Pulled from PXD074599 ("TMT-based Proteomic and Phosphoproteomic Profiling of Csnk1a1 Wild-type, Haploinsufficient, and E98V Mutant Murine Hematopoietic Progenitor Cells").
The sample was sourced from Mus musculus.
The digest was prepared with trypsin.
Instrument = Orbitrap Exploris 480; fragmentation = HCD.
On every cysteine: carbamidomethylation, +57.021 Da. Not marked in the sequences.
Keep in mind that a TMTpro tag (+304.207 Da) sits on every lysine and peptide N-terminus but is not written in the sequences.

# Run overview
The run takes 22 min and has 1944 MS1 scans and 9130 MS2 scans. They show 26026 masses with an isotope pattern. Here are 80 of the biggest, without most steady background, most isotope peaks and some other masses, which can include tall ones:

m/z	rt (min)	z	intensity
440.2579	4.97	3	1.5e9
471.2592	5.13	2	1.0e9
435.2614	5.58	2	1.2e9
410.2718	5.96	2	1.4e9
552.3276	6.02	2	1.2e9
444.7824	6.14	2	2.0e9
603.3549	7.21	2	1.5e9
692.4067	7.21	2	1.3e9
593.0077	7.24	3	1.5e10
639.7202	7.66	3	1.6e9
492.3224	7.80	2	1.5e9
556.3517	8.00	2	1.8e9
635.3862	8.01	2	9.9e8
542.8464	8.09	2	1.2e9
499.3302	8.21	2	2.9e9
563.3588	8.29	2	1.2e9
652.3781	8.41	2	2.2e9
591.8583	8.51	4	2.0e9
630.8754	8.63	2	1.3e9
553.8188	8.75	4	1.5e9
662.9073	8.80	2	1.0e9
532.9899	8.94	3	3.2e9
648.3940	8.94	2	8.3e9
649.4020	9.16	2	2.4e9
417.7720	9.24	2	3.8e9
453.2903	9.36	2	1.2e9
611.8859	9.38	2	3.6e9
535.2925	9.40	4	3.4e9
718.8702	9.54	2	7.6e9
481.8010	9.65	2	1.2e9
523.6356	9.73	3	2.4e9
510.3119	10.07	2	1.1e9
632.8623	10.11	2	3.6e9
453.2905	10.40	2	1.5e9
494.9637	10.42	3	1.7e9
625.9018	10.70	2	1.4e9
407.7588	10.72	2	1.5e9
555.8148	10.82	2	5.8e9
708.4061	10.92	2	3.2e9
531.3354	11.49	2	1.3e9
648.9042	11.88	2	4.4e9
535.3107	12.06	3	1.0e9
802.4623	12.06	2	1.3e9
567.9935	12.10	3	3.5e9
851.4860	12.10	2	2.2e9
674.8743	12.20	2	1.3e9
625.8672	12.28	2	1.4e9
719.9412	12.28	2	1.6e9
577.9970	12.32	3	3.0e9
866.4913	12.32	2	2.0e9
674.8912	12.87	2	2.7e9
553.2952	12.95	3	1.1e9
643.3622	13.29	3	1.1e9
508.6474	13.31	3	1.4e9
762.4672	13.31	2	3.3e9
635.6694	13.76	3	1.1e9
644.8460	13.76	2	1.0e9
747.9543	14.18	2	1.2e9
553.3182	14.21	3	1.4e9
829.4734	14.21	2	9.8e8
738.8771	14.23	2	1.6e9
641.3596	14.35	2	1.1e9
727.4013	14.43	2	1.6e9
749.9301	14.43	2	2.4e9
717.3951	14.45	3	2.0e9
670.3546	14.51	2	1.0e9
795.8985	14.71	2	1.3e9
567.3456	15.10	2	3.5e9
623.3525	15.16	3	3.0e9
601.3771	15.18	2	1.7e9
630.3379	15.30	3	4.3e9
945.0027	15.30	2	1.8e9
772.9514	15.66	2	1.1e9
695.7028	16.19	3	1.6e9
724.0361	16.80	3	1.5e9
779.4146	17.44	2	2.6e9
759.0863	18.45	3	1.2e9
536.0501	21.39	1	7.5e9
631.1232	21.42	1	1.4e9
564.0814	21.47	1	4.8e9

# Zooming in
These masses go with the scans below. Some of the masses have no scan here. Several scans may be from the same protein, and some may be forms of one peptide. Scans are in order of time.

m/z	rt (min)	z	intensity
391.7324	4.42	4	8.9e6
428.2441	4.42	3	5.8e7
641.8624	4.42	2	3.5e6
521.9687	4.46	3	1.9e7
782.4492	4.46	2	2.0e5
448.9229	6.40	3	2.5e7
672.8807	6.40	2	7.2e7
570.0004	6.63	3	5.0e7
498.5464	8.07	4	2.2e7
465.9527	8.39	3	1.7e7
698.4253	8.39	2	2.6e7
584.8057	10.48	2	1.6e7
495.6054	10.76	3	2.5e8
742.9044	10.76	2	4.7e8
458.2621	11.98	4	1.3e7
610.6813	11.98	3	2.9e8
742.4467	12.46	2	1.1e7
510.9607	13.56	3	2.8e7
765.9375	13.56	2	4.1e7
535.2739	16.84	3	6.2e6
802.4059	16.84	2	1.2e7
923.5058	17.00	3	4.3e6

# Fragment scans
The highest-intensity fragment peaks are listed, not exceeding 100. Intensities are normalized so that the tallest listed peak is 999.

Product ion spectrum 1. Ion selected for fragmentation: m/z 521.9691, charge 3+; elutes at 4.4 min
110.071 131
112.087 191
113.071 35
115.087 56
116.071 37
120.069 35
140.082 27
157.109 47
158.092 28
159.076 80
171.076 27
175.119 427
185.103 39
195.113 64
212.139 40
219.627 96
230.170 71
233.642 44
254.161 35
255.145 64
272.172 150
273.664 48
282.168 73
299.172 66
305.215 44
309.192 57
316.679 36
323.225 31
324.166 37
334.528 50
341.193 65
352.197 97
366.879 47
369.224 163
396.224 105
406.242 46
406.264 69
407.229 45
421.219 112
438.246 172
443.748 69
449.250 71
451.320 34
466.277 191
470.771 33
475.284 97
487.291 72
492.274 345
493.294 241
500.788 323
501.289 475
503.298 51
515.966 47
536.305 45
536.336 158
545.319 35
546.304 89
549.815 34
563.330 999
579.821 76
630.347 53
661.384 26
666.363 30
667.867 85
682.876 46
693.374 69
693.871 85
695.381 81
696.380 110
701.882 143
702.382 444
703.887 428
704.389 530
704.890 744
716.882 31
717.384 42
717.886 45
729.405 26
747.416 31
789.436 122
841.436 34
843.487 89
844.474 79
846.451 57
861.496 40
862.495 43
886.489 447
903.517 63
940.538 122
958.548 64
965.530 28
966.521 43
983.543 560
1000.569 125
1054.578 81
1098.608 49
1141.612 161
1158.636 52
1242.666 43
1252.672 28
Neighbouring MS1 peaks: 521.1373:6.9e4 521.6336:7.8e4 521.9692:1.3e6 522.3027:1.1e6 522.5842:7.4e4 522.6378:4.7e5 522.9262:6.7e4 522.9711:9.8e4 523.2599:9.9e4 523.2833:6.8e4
Assigned peaks:
112.087,imm. R-NH3
157.109,y1-H2O
158.092,y1-NH3
159.076,int SA
175.119,y1
195.113,int PP
233.642,y4 2+
254.161,y2-H2O
255.145,y2-NH3
272.172,y2
282.168,y5 2+
305.215,tag ion
341.193,int PSR
352.197,y3-NH3
369.224,y3
406.264,b1
438.246,int PPSR
443.748,y8-NH3 2+
449.250,y4-NH3
466.277,y4
475.284,b2-H2O
493.294,b2
500.788,y9 2+
501.289,b7 2+
515.966,prec-H2O 3+
536.305,y10 2+
536.336,a3
546.304,y5-NH3
549.815,b8 2+
563.330,y5
579.821,y11 2+
661.384,b4
789.436,y7-NH3
886.489,y8-NH3
903.517,y8
1000.569,y9
1054.578,y10-NH3
1141.612,y11-NH3
1158.636,y11
Interpretation: TSAPPSRPPPPR
Match confidence: 99%
From: Bridging integrator 2 (Bin2, D3Z6Q9)

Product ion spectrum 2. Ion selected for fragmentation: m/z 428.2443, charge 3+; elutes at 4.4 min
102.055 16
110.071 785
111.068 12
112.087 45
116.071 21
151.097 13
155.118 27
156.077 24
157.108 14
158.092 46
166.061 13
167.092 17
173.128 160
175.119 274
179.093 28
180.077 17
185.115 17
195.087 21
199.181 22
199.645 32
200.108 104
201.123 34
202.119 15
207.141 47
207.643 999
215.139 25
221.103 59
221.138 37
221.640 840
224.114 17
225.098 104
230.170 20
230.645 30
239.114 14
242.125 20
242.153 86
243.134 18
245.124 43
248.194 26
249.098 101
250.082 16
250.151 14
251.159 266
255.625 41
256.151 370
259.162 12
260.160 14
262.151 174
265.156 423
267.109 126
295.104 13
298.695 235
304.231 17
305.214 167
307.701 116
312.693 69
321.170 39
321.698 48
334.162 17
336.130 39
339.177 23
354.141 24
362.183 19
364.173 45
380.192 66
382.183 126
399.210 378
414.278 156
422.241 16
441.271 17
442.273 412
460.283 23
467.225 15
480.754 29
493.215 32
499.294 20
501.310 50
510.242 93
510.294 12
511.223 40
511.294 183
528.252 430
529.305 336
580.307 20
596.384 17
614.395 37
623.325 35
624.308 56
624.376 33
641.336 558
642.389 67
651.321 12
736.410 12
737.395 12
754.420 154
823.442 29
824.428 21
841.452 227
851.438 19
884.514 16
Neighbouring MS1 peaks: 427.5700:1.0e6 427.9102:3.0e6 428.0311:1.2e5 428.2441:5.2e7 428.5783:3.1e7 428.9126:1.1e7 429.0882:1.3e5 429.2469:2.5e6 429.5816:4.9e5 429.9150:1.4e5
Assigned peaks:
102.055,imm. E
110.071,imm. H
112.087,imm. R-NH3
157.108,y1-H2O
158.092,y1-NH3
173.128,int SL-CO
175.119,y1
200.108,y3 2+
201.123,int SL
215.139,int LE-CO
221.640,b1 2+
225.098,int HS
239.114,int EH-CO
243.134,int LE
245.124,y2-NH3
249.098,int EH-H2O
255.625,y4-H2O 2+
256.151,b2-H2O 2+
262.151,y2
265.156,b2 2+
267.109,int EH
305.214,tag ion
312.693,b3-H2O 2+
321.170,y5 2+
321.698,b3 2+
336.130,int EHS-H2O
354.141,int EHS
362.183,int LEH-H2O
380.192,int LEH
382.183,y3-NH3
399.210,y3
414.278,a1
422.241,prec-H2O 3+
442.273,b1
467.225,int LEHS
501.310,a2
510.242,y4-H2O
511.223,y4-NH3
511.294,b6 2+
528.252,y4
529.305,b2
614.395,a3
623.325,y5-H2O
624.308,y5-NH3
624.376,b3-H2O
641.336,y5
642.389,b3
736.410,y6-H2O
737.395,y6-NH3
754.420,y6
823.442,y7-H2O
824.428,y7-NH3
841.452,y7
884.514,b5
Interpretation: HSLLEHSR
Match confidence: 99%
From: Myb-binding protein 1A (Mybbp1a, Q7TPV4)

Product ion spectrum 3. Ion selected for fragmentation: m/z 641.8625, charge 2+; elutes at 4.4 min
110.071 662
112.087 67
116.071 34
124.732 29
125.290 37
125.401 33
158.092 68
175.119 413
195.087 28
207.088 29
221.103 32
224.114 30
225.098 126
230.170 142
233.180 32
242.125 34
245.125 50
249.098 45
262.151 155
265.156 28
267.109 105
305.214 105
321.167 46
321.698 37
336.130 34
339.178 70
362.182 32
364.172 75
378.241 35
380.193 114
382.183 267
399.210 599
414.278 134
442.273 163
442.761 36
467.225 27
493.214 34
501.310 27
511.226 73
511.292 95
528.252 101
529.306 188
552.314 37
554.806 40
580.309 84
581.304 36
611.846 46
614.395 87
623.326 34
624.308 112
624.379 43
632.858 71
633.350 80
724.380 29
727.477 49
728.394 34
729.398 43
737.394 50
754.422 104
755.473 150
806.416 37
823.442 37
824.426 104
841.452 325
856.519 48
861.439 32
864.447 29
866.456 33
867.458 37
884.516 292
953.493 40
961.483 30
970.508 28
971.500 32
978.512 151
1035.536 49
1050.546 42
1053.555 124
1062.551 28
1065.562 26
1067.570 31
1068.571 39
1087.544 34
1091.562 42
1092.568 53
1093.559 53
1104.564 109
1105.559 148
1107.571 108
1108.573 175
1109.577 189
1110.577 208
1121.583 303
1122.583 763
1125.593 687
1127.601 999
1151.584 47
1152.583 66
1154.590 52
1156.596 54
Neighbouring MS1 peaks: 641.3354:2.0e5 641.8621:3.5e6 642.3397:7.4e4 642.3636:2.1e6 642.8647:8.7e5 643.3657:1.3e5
Same neutral mass as scan 2, in a different charge state and at about the same time. The peaks in common include scan 2's b5, b6 2+, y1, y2, y3, y4, y6 and y7.
Assigned peaks:
110.071,imm. H
112.087,imm. R-NH3
158.092,y1-NH3
175.119,y1
207.088,int HS-H2O
225.098,int HS
245.125,y2-NH3
249.098,int EH-H2O
262.151,y2
267.109,int EH
305.214,tag ion
362.182,int LEH-H2O
378.241,b4 2+
380.193,int LEH
382.183,y3-NH3
399.210,y3
414.278,a1
442.273,b1
442.761,b5 2+
467.225,int LEHS
501.310,a2
511.226,y4-NH3
511.292,b6 2+
528.252,y4
529.306,b2
554.806,b7 2+
614.395,a3
623.326,y5-H2O
624.308,y5-NH3
624.379,b3-H2O
632.858,prec-H2O 2+
633.350,prec-NH3 2+
727.477,a4
737.394,y6-NH3
754.422,y6
755.473,b4
823.442,y7-H2O
824.426,y7-NH3
841.452,y7
856.519,a5
884.516,b5
Interpretation: HSLLEHSR
Match confidence: 99%
From: Myb-binding protein 1A (Mybbp1a, Q7TPV4)

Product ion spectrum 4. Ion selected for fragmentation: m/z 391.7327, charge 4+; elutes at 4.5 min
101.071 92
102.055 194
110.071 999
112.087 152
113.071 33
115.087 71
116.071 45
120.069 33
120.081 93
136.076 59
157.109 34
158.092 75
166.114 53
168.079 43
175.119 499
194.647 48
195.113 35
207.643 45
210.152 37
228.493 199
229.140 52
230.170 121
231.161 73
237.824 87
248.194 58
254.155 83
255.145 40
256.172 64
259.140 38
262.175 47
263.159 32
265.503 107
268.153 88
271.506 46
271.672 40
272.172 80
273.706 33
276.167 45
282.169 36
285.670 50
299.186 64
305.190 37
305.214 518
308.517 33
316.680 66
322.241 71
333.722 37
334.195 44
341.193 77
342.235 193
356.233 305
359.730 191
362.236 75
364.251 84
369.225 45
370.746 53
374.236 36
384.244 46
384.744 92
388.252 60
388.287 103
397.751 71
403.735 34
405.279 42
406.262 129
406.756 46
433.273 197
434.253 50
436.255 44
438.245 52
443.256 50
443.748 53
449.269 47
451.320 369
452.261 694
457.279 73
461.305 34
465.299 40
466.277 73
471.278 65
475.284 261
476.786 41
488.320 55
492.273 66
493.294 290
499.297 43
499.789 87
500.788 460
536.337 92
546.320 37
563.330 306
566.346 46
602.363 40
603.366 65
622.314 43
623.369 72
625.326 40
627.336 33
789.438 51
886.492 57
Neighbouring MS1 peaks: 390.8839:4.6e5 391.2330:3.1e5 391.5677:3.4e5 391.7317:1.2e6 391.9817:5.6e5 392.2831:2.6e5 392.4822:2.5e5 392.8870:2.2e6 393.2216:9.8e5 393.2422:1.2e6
Same neutral mass as scan 1, at another charge and at about the same time. Recurring here: scan 1's b2, y1, y2, y3, y4, y5, y5 2+ and y9 2+.
Assigned peaks:
112.087,imm. R-NH3
157.109,y1-H2O
158.092,y1-NH3
175.119,y1
255.145,y2-NH3
272.172,y2
282.169,y5 2+
305.214,tag ion
334.195,y9 3+
341.193,int PSR
369.225,y3
403.735,y7 2+
406.262,b1
438.245,int PPSR
443.256,y8-H2O 2+
443.748,y8-NH3 2+
452.261,y8 2+
465.299,a2
466.277,y4
475.284,b2-H2O
492.273,y9-NH3 2+
493.294,b2
500.788,y9 2+
536.337,a3
546.320,b3-H2O
563.330,y5
789.438,y7-NH3
886.492,y8-NH3
Interpretation: TSAPPSRPPPPR
Match confidence: 90%
From: Bridging integrator 2 (Bin2, D3Z6Q9)

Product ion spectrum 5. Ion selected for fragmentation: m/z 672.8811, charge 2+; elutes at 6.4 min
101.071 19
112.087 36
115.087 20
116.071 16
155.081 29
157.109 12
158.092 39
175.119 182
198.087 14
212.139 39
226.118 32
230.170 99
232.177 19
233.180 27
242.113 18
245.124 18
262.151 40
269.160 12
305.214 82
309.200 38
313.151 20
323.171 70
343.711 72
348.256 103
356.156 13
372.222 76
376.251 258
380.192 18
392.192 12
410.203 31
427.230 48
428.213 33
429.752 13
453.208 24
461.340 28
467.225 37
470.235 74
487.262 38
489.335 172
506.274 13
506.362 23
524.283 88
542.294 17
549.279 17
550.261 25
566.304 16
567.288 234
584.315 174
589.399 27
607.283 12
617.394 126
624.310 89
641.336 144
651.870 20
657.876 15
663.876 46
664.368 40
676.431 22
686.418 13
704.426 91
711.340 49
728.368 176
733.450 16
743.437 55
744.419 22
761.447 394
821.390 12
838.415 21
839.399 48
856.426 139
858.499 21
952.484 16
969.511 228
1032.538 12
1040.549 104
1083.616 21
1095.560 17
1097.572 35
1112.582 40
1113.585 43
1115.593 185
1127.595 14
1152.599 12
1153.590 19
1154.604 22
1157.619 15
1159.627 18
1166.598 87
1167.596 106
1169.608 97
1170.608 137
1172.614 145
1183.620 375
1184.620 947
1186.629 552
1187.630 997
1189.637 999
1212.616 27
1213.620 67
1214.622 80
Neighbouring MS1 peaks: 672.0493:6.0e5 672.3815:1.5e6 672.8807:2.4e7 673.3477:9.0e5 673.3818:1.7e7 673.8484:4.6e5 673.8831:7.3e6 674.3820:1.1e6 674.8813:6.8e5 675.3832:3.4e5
Assigned peaks:
101.071,imm. Q
112.087,imm. R-NH3
157.109,y1-H2O
158.092,y1-NH3
175.119,y1
242.113,int SGP
245.124,y2-NH3
262.151,y2
305.214,tag ion
313.151,int PQS
323.171,int PPQ
348.256,a1
376.251,b1
380.192,int GPPQ
410.203,int PPQS
461.340,a2
470.235,y4-NH3
487.262,y4
489.335,b2
566.304,y5-H2O
567.288,y5-NH3
584.315,y5
589.399,a3
617.394,b3
624.310,y6-NH3
641.336,y6
663.876,prec-H2O 2+
664.368,prec-NH3 2+
676.431,a4
686.418,b4-H2O
704.426,b4
711.340,y7-NH3
728.368,y7
733.450,a5
743.437,b5-H2O
744.419,b5-NH3
761.447,b5
838.415,y8-H2O
839.399,y8-NH3
856.426,y8
858.499,b6
952.484,y9-NH3
969.511,y9
1083.616,b8
Interpretation: ALQSGPPQSR
Match confidence: 99%
From: Insulin-like growth factor 2 mRNA-binding protein 3 (Igf2bp3, Q9CPN8)

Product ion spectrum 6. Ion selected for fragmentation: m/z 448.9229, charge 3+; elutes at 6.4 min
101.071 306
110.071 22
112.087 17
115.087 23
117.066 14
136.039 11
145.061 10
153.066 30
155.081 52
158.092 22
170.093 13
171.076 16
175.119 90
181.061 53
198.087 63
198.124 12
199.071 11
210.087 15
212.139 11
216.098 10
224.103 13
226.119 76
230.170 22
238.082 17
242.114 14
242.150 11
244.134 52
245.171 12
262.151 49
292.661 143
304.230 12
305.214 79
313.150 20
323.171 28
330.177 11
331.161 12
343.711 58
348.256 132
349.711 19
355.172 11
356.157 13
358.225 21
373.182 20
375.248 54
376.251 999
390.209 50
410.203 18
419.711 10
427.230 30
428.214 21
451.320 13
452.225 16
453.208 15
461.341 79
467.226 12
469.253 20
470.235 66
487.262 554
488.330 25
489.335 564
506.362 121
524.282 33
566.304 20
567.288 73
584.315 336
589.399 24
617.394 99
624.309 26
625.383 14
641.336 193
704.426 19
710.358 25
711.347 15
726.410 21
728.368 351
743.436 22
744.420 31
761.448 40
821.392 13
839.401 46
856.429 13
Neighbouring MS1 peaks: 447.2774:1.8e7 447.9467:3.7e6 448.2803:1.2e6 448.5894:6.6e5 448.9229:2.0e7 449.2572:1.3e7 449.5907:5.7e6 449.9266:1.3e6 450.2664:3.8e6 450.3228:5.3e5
Same neutral mass as scan 5, in a different charge state and at about the same time. Shared peaks include that scan's b5, y1, y2, y4, y5, y6, y7 and y8.
Assigned peaks:
101.071,imm. Q
112.087,imm. R-NH3
117.066,int SG-CO
145.061,int SG
155.081,int GP
158.092,y1-NH3
175.119,y1
198.087,int QS-H2O
198.124,int PQ-CO
216.098,int QS
224.103,int SGP-H2O
226.119,int PQ
242.114,int SGP
242.150,int LQ
244.134,y4 2+
262.151,y2
292.661,y5 2+
305.214,tag ion
313.150,int PQS
323.171,int PPQ
348.256,a1
373.182,y3-NH3
376.251,b1
390.209,y3
410.203,int PPQS
419.711,y8-H2O 2+
461.341,a2
469.253,y4-H2O
470.235,y4-NH3
487.262,y4
489.335,b2
566.304,y5-H2O
567.288,y5-NH3
584.315,y5
589.399,a3
617.394,b3
624.309,y6-NH3
641.336,y6
704.426,b4
710.358,y7-H2O
711.347,y7-NH3
728.368,y7
743.436,b5-H2O
744.420,b5-NH3
761.448,b5
839.401,y8-NH3
856.429,y8
Interpretation: ALQSGPPQSR
Match confidence: 99%
From: Insulin-like growth factor 2 mRNA-binding protein 3 (Igf2bp3, Q9CPN8)

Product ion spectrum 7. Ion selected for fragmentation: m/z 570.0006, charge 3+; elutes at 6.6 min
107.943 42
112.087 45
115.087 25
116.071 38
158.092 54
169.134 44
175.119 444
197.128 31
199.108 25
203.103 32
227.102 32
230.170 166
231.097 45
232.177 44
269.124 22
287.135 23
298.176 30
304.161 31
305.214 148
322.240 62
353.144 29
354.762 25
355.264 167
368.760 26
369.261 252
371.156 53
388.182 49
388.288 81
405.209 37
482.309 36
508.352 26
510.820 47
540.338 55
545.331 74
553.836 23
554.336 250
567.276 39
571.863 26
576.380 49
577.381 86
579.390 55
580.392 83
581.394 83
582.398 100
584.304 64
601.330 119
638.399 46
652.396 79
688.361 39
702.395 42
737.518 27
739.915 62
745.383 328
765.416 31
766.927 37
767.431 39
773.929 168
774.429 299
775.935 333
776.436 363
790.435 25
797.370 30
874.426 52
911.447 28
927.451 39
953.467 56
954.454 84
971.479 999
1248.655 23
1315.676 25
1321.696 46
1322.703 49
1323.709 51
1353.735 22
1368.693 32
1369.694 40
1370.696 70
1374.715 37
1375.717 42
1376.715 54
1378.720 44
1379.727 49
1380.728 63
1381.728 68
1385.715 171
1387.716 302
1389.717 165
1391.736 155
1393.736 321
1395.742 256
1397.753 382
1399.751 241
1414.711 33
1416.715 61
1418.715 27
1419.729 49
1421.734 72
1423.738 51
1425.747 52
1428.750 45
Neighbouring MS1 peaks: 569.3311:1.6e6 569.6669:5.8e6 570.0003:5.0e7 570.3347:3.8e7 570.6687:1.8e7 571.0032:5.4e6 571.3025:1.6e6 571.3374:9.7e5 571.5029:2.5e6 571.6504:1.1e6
Assigned peaks:
112.087,imm. R-NH3
158.092,y1-NH3
175.119,y1
287.135,y2-NH3
298.176,int PVT
304.161,y2
305.214,tag ion
369.261,b1 2+
371.156,int PEGS
388.182,y3-NH3
405.209,y3
482.309,b3 2+
510.820,b4 2+
545.331,b5-H2O 2+
554.336,b5 2+
567.276,int PEGSPV
584.304,y5-NH3
601.330,y5
652.396,b7 2+
688.361,y6
737.518,b1
745.383,y7
874.426,y8
953.467,y9-H2O
954.454,y9-NH3
971.479,y9
Interpretation: KPEGSPVTER
Match confidence: 99%
From: DNA polymerase epsilon catalytic subunit A (Pole, Q9WVF7)

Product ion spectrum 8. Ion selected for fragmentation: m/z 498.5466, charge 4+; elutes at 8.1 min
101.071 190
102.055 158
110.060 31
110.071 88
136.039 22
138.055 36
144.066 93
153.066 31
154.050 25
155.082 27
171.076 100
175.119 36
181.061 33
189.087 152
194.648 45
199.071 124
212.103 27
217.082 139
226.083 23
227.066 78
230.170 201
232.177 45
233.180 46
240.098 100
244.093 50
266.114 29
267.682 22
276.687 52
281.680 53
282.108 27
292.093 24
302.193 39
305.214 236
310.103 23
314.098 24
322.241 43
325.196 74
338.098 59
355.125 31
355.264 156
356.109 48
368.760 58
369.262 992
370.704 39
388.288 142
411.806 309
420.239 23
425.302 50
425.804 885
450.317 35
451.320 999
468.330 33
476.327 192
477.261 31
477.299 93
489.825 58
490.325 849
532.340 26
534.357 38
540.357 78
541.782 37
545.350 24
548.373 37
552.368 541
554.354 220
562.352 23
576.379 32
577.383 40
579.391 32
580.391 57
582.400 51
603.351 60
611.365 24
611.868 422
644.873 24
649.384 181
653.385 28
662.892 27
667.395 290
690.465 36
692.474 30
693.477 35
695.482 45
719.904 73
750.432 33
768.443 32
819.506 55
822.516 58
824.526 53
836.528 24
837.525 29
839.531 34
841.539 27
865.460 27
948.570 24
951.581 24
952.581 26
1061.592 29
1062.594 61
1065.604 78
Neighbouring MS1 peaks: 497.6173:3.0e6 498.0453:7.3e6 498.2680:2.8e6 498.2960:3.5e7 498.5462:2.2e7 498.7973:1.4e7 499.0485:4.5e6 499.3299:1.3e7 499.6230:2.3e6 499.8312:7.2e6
Assigned peaks:
101.071,imm. Q
102.055,imm. E
189.087,int DT-CO
199.071,int DT-H2O
217.082,int DT
244.093,int QD
267.682,y2-H2O 2+
276.687,y2 2+
305.214,tag ion
325.196,y3-H2O 2+
369.262,b1 2+
425.804,b2 2+
451.320,y1
490.325,b3 2+
534.357,y2-H2O
545.350,b4-H2O 2+
552.368,y2
554.354,b4 2+
603.351,b5-NH3 2+
611.868,b5 2+
649.384,y3-H2O
653.385,b6-H2O 2+
667.395,y3
719.904,b7 2+
750.432,y4-H2O
768.443,y4
865.460,y5-H2O
Interpretation: KIEQDTDTK as its M+1 isotope
Match confidence: 99%
From: Insulin-like growth factor 2 mRNA-binding protein 3 (Igf2bp3, Q9CPN8)

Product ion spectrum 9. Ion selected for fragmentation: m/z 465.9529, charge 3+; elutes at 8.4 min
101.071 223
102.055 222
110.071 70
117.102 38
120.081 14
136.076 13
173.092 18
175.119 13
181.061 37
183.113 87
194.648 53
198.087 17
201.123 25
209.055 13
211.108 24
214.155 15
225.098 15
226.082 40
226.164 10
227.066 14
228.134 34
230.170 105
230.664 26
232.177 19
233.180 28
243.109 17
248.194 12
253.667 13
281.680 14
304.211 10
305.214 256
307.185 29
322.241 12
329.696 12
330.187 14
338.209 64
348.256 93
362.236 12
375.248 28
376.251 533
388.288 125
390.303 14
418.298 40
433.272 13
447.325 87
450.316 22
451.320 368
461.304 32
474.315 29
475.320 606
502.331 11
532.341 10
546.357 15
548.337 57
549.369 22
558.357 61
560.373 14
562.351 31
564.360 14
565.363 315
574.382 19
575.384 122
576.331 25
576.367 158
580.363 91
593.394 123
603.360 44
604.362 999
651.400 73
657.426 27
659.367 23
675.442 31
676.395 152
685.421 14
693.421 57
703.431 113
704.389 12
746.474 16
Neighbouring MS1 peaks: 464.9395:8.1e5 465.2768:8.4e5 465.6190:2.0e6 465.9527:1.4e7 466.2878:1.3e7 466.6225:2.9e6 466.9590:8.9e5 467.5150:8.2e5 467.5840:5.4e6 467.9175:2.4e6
Assigned peaks:
101.071,imm. Q
102.055,imm. E
226.164,y1 2+
228.134,int VQ
243.109,int QN
305.214,tag ion
348.256,a1
376.251,b1
447.325,a2
451.320,y1
475.320,b2
548.337,y2-NH3
565.363,y2
576.367,a3
604.362,b3
676.395,y3-NH3
685.421,b4-H2O
693.421,y3
703.431,b4
Interpretation: AVEVQNK
Match confidence: 98%
From: DNA (cytosine-5)-methyltransferase 3A (Dnmt3a, O88508)

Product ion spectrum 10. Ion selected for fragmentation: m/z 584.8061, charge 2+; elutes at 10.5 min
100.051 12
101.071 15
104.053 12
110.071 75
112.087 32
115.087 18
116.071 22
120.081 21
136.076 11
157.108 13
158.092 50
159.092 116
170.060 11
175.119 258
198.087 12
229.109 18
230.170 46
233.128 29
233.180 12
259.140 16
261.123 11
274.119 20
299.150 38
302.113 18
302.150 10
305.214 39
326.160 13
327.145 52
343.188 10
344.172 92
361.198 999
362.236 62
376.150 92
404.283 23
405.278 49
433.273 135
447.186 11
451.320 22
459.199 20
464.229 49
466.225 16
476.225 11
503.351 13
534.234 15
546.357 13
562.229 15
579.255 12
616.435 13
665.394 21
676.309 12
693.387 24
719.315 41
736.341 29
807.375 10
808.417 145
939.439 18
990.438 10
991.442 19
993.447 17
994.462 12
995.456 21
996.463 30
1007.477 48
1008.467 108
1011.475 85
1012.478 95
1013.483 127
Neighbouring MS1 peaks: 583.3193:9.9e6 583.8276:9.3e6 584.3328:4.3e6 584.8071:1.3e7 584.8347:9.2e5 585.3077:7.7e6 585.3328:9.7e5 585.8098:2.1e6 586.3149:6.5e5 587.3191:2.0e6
Assigned peaks:
112.087,imm. R-NH3
136.076,imm. Y
157.108,y1-H2O
158.092,y1-NH3
159.092,imm. W
175.119,y1
233.128,int PY-CO
261.123,int PY
274.119,int DW-CO
302.113,int DW
305.214,tag ion
343.188,y2-H2O
344.172,y2-NH3
361.198,y2
362.236,b1
376.150,int PYD
405.278,a2
433.273,b2
447.186,int APYD
459.199,y3-NH3
476.225,y3
562.229,int PYDW
665.394,a4
693.387,b4
719.315,y5-NH3
736.341,y5
807.375,y6
808.417,b5
Interpretation: GAPYDWR
Match confidence: 95%
From: Lysosomal phospholipase A and acyltransferase (Pla2g15, Q8VEB4)

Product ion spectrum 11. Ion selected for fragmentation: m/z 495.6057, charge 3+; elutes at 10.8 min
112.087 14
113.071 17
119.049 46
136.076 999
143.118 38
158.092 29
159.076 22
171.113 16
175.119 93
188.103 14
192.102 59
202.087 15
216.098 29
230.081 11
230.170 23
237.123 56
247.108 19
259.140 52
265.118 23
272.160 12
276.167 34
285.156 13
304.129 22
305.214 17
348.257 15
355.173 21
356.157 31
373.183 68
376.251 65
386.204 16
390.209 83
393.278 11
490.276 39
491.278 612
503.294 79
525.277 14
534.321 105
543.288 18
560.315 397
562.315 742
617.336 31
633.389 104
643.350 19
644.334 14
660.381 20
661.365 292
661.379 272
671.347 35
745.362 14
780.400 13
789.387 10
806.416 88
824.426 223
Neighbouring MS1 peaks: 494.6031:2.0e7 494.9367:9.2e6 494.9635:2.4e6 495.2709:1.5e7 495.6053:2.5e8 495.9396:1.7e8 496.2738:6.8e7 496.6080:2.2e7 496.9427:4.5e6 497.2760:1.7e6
Assigned peaks:
112.087,imm. R-NH3
136.076,imm. Y
143.118,int AV-CO
158.092,y1-NH3
159.076,int TG
171.113,int AV
175.119,y1
188.103,int NT-CO
216.098,int NT
237.123,int YT-CO
247.108,int YT-H2O
259.140,y2-NH3
265.118,int YT
272.160,int TGL
276.167,y2
285.156,int GLN
305.214,tag ion
348.257,a1
373.183,y3-NH3
376.251,b1
386.204,int TGLN
390.209,y3
491.278,b2
503.294,y4
534.321,a3
543.288,y5-NH3
560.315,y5
562.315,b3
633.389,a4
643.350,y6-H2O
644.334,y6-NH3
661.365,y6
661.379,b4
806.416,y7-H2O
824.426,y7
Interpretation: ADAVYTGLNTR
Match confidence: 99%
From: High affinity immunoglobulin epsilon receptor subunit gamma (Fcer1g, P20491)

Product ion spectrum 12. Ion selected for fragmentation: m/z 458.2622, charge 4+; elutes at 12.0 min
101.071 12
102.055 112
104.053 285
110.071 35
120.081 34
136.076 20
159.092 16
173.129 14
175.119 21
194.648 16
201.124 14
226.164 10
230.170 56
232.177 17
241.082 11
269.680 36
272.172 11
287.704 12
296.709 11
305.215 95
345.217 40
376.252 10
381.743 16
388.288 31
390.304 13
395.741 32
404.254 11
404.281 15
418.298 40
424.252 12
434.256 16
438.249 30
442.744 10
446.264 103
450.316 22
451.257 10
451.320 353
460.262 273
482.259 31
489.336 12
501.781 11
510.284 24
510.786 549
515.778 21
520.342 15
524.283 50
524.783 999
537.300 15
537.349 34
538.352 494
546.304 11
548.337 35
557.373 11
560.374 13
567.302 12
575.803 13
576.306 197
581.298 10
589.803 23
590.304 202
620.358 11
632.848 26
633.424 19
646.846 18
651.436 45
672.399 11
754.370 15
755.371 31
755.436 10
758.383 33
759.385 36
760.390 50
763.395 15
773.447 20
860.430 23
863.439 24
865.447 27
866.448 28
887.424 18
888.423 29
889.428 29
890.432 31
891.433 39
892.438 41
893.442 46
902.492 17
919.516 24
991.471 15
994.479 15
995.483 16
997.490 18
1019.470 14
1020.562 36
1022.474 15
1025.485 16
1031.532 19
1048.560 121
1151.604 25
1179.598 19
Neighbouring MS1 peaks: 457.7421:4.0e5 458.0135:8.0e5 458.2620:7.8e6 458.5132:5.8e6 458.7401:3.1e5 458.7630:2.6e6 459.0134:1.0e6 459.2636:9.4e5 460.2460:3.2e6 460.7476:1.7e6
Assigned peaks:
102.055,imm. E
104.053,imm. M
173.129,int LS-CO
201.124,int LS
226.164,y1 2+
269.680,y2 2+
287.704,b2 2+
305.215,tag ion
345.217,b3 2+
390.304,a1
395.741,b4 2+
418.298,b1
451.257,b5-H2O 2+
451.320,y1
460.262,b5 2+
515.778,b6-H2O 2+
520.342,y2-H2O
524.783,b6 2+
538.352,y2
557.373,b2-NH3
581.298,b7-H2O 2+
590.304,b7 2+
633.424,y3-H2O
646.846,b8 2+
651.436,y3
672.399,b3-NH3
773.447,b4-NH3
902.492,b5-NH3
919.516,b5
1020.562,a6
1031.532,b6-NH3
1048.560,b6
1151.604,a7
1179.598,b7
Interpretation: LRDTEEMLSK
Match confidence: 99%
From: Charged multivesicular body protein 4b (Chmp4b, Q9D8B3)

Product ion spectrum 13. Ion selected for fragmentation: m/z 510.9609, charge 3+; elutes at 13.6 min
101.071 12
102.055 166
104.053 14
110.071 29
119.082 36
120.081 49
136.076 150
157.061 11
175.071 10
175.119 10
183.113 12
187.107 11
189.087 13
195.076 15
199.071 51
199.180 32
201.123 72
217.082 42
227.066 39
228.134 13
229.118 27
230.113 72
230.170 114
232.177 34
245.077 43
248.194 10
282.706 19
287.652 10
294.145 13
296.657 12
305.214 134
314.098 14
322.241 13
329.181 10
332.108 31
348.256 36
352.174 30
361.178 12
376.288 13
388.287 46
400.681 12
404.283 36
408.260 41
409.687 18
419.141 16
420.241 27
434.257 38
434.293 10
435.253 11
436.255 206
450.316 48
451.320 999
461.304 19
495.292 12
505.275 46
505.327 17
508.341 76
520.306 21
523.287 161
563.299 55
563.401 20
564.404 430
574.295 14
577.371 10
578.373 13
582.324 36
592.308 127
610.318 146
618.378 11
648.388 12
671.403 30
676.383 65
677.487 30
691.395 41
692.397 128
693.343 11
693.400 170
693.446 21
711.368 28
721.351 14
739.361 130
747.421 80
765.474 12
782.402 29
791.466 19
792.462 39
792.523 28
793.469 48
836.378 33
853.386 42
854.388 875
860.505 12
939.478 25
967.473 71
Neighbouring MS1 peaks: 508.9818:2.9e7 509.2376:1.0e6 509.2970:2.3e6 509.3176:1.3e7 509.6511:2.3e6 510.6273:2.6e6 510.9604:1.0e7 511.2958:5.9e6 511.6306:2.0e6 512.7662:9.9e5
Assigned peaks:
102.055,imm. E
104.053,imm. M
157.061,int SS-H2O
175.071,int SS
189.087,int SE-CO
199.071,int SE-H2O
201.123,int DL-CO
217.082,int SE
227.066,int ED-H2O
229.118,int DL
245.077,int ED
282.706,y2 2+
305.214,tag ion
314.098,int SED-H2O
332.108,int SED
408.260,a1
419.141,int SSED
434.293,y1-NH3
436.255,b1
451.320,y1
495.292,a2
505.275,b2-H2O
523.287,b2
564.404,y2
582.324,a3
592.308,b3-H2O
610.318,b3
677.487,y3
711.368,a4
721.351,b4-H2O
739.361,b4
836.378,b5-H2O
854.388,b5
939.478,a6
967.473,b6
Interpretation: MSSEDLLK
Match confidence: 99%
From: Dedicator of cytokinesis protein 10 (Dock10, Q8BZN6)

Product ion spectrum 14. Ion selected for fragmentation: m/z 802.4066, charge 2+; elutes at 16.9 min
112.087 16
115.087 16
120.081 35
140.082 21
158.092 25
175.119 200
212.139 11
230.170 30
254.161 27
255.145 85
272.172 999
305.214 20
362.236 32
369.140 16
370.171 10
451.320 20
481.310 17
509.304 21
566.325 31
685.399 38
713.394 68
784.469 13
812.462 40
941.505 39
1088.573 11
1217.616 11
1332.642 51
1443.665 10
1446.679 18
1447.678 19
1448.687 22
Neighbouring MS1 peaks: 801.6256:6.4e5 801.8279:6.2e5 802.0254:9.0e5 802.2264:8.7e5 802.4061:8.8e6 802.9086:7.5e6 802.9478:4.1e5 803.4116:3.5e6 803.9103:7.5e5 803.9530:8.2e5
Assigned peaks:
112.087,imm. R-NH3
120.081,imm. F
158.092,y1-NH3
175.119,y1
254.161,y2-H2O
255.145,y2-NH3
272.172,y2
305.214,tag ion
362.236,b1
370.171,y3-NH3
481.310,a2
509.304,b2
566.325,b3
685.399,a4
713.394,b4
784.469,a5
812.462,b5
941.505,b6
1088.573,b7
1217.616,b8
1332.642,b9
Interpretation: GFGFVEFEDPR
Match confidence: 99%
From: Serine/arginine-rich splicing factor 5 (Srsf5, O35326)

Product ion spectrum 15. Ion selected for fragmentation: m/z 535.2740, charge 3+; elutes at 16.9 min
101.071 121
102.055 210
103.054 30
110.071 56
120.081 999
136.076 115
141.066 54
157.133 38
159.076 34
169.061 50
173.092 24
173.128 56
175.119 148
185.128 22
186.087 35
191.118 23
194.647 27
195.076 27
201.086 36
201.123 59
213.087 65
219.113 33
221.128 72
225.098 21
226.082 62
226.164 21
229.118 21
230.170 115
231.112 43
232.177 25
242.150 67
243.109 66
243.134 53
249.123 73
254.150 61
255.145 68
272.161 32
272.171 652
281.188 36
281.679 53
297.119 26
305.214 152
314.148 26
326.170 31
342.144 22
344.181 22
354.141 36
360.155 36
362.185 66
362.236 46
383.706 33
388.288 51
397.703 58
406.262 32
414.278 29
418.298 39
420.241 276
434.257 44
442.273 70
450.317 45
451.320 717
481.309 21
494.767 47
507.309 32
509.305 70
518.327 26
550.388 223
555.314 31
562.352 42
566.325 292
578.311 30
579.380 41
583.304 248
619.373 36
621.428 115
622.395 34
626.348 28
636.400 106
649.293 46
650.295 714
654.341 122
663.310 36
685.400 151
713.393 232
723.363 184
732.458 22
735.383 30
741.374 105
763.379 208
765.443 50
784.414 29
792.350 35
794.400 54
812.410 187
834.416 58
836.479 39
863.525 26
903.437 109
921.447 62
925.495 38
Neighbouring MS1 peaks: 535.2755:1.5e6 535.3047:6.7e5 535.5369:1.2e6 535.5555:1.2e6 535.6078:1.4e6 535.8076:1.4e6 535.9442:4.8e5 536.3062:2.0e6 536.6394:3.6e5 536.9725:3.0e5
Same neutral mass as scan 14, at another charge and at about the same time. Shared peaks include scan 14's b1, b2, b3, b4, y1 and y2.
Assigned peaks:
102.055,imm. E
120.081,imm. F
175.119,y1
255.145,y2-NH3
272.171,y2
305.214,tag ion
362.236,b1
481.309,a2
509.305,b2
566.325,b3
663.310,y5
685.400,a4
713.393,b4
792.350,y6
Interpretation: GFGFVEFEDPR
Match confidence: 99%
From: Serine/arginine-rich splicing factor 5 (Srsf5, O35326)

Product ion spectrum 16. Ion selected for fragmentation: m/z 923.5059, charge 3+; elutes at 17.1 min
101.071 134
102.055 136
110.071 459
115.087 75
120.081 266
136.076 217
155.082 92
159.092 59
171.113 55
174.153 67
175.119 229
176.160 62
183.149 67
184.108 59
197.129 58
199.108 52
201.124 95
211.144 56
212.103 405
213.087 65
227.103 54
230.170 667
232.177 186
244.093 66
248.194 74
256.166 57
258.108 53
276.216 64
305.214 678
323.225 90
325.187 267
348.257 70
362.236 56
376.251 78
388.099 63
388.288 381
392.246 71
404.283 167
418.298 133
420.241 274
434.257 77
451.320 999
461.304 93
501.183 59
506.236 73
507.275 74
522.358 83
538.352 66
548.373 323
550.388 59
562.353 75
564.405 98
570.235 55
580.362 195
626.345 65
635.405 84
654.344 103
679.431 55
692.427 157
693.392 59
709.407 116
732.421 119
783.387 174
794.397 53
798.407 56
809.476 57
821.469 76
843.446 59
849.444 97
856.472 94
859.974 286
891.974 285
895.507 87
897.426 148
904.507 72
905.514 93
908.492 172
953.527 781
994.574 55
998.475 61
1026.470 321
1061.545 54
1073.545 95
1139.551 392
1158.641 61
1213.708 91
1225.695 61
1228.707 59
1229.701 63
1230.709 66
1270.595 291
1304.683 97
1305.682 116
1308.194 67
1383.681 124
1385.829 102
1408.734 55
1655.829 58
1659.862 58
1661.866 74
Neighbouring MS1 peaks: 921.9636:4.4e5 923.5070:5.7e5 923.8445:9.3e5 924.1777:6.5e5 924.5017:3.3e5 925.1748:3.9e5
Assigned peaks:
102.055,imm. E
120.081,imm. F
305.214,tag ion
392.246,a1
420.241,b1
451.320,y1
507.275,b2
562.353,y2-H2O
580.362,y2
626.345,a3
654.344,b3
709.407,y3
783.387,b4
856.472,y4
897.426,b5
908.492,b10 2+
953.527,y5
998.475,a6
1026.470,b6
1139.551,b7
1270.595,b8
1383.681,b9
1385.829,y6
Interpretation: DSFENELMIKPFEEK
Match confidence: 99%
From: Dedicator of cytokinesis protein 10 (Dock10, Q8BZN6)

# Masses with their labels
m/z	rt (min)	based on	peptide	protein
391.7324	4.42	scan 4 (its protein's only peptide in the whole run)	TSAPPSRPPPPR	Bin2 (rests on one peptide)
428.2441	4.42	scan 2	HSLLEHSR	Mybbp1a
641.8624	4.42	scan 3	HSLLEHSR	Mybbp1a
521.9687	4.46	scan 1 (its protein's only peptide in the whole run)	TSAPPSRPPPPR	Bin2 (rests on one peptide)
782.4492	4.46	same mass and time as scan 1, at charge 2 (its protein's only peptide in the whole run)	TSAPPSRPPPPR	Bin2 (rests on one peptide)
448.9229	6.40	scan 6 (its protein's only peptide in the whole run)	ALQSGPPQSR	Igf2bp3 (rests on one peptide)
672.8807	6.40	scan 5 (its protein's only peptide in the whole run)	ALQSGPPQSR	Igf2bp3 (rests on one peptide)
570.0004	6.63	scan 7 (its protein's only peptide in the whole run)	KPEGSPVTER	Pole (rests on one peptide)
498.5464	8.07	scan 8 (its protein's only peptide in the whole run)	KIEQDTDTK as its M+1 isotope	Igf2bp3 (rests on one peptide)
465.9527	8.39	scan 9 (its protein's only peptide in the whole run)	AVEVQNK	Dnmt3a (rests on one peptide)
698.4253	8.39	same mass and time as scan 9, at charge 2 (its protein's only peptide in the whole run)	AVEVQNK	Dnmt3a (rests on one peptide)
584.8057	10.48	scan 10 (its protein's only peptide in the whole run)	GAPYDWR	Pla2g15 (rests on one peptide)
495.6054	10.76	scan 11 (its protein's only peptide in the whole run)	ADAVYTGLNTR	Fcer1g (rests on one peptide)
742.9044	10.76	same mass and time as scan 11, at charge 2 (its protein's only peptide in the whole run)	ADAVYTGLNTR	Fcer1g (rests on one peptide)
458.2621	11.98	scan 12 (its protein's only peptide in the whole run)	LRDTEEMLSK	Chmp4b (rests on one peptide)
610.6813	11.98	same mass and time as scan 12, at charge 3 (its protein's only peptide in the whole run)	LRDTEEMLSK	Chmp4b (rests on one peptide)
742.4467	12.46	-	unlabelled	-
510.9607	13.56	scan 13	MSSEDLLK	Dock10
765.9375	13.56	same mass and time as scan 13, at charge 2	MSSEDLLK	Dock10
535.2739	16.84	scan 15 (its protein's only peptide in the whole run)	GFGFVEFEDPR	Srsf5 (rests on one peptide)
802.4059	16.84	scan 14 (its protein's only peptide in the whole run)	GFGFVEFEDPR	Srsf5 (rests on one peptide)
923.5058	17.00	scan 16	DSFENELMIKPFEEK	Dock10

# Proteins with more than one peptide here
- Scans 5, 6 and 8: 2 peptides of Insulin-like growth factor 2 mRNA-binding protein 3 (Igf2bp3, Q9CPN8). These scans cover residues 301-309 and 568-577 of its 579 residues.
- Scans 13 and 16: 2 peptides of Dedicator of cytokinesis protein 10 (Dock10, Q8BZN6). These scans cover residues 375-389 and 589-596 of its 2187 residues.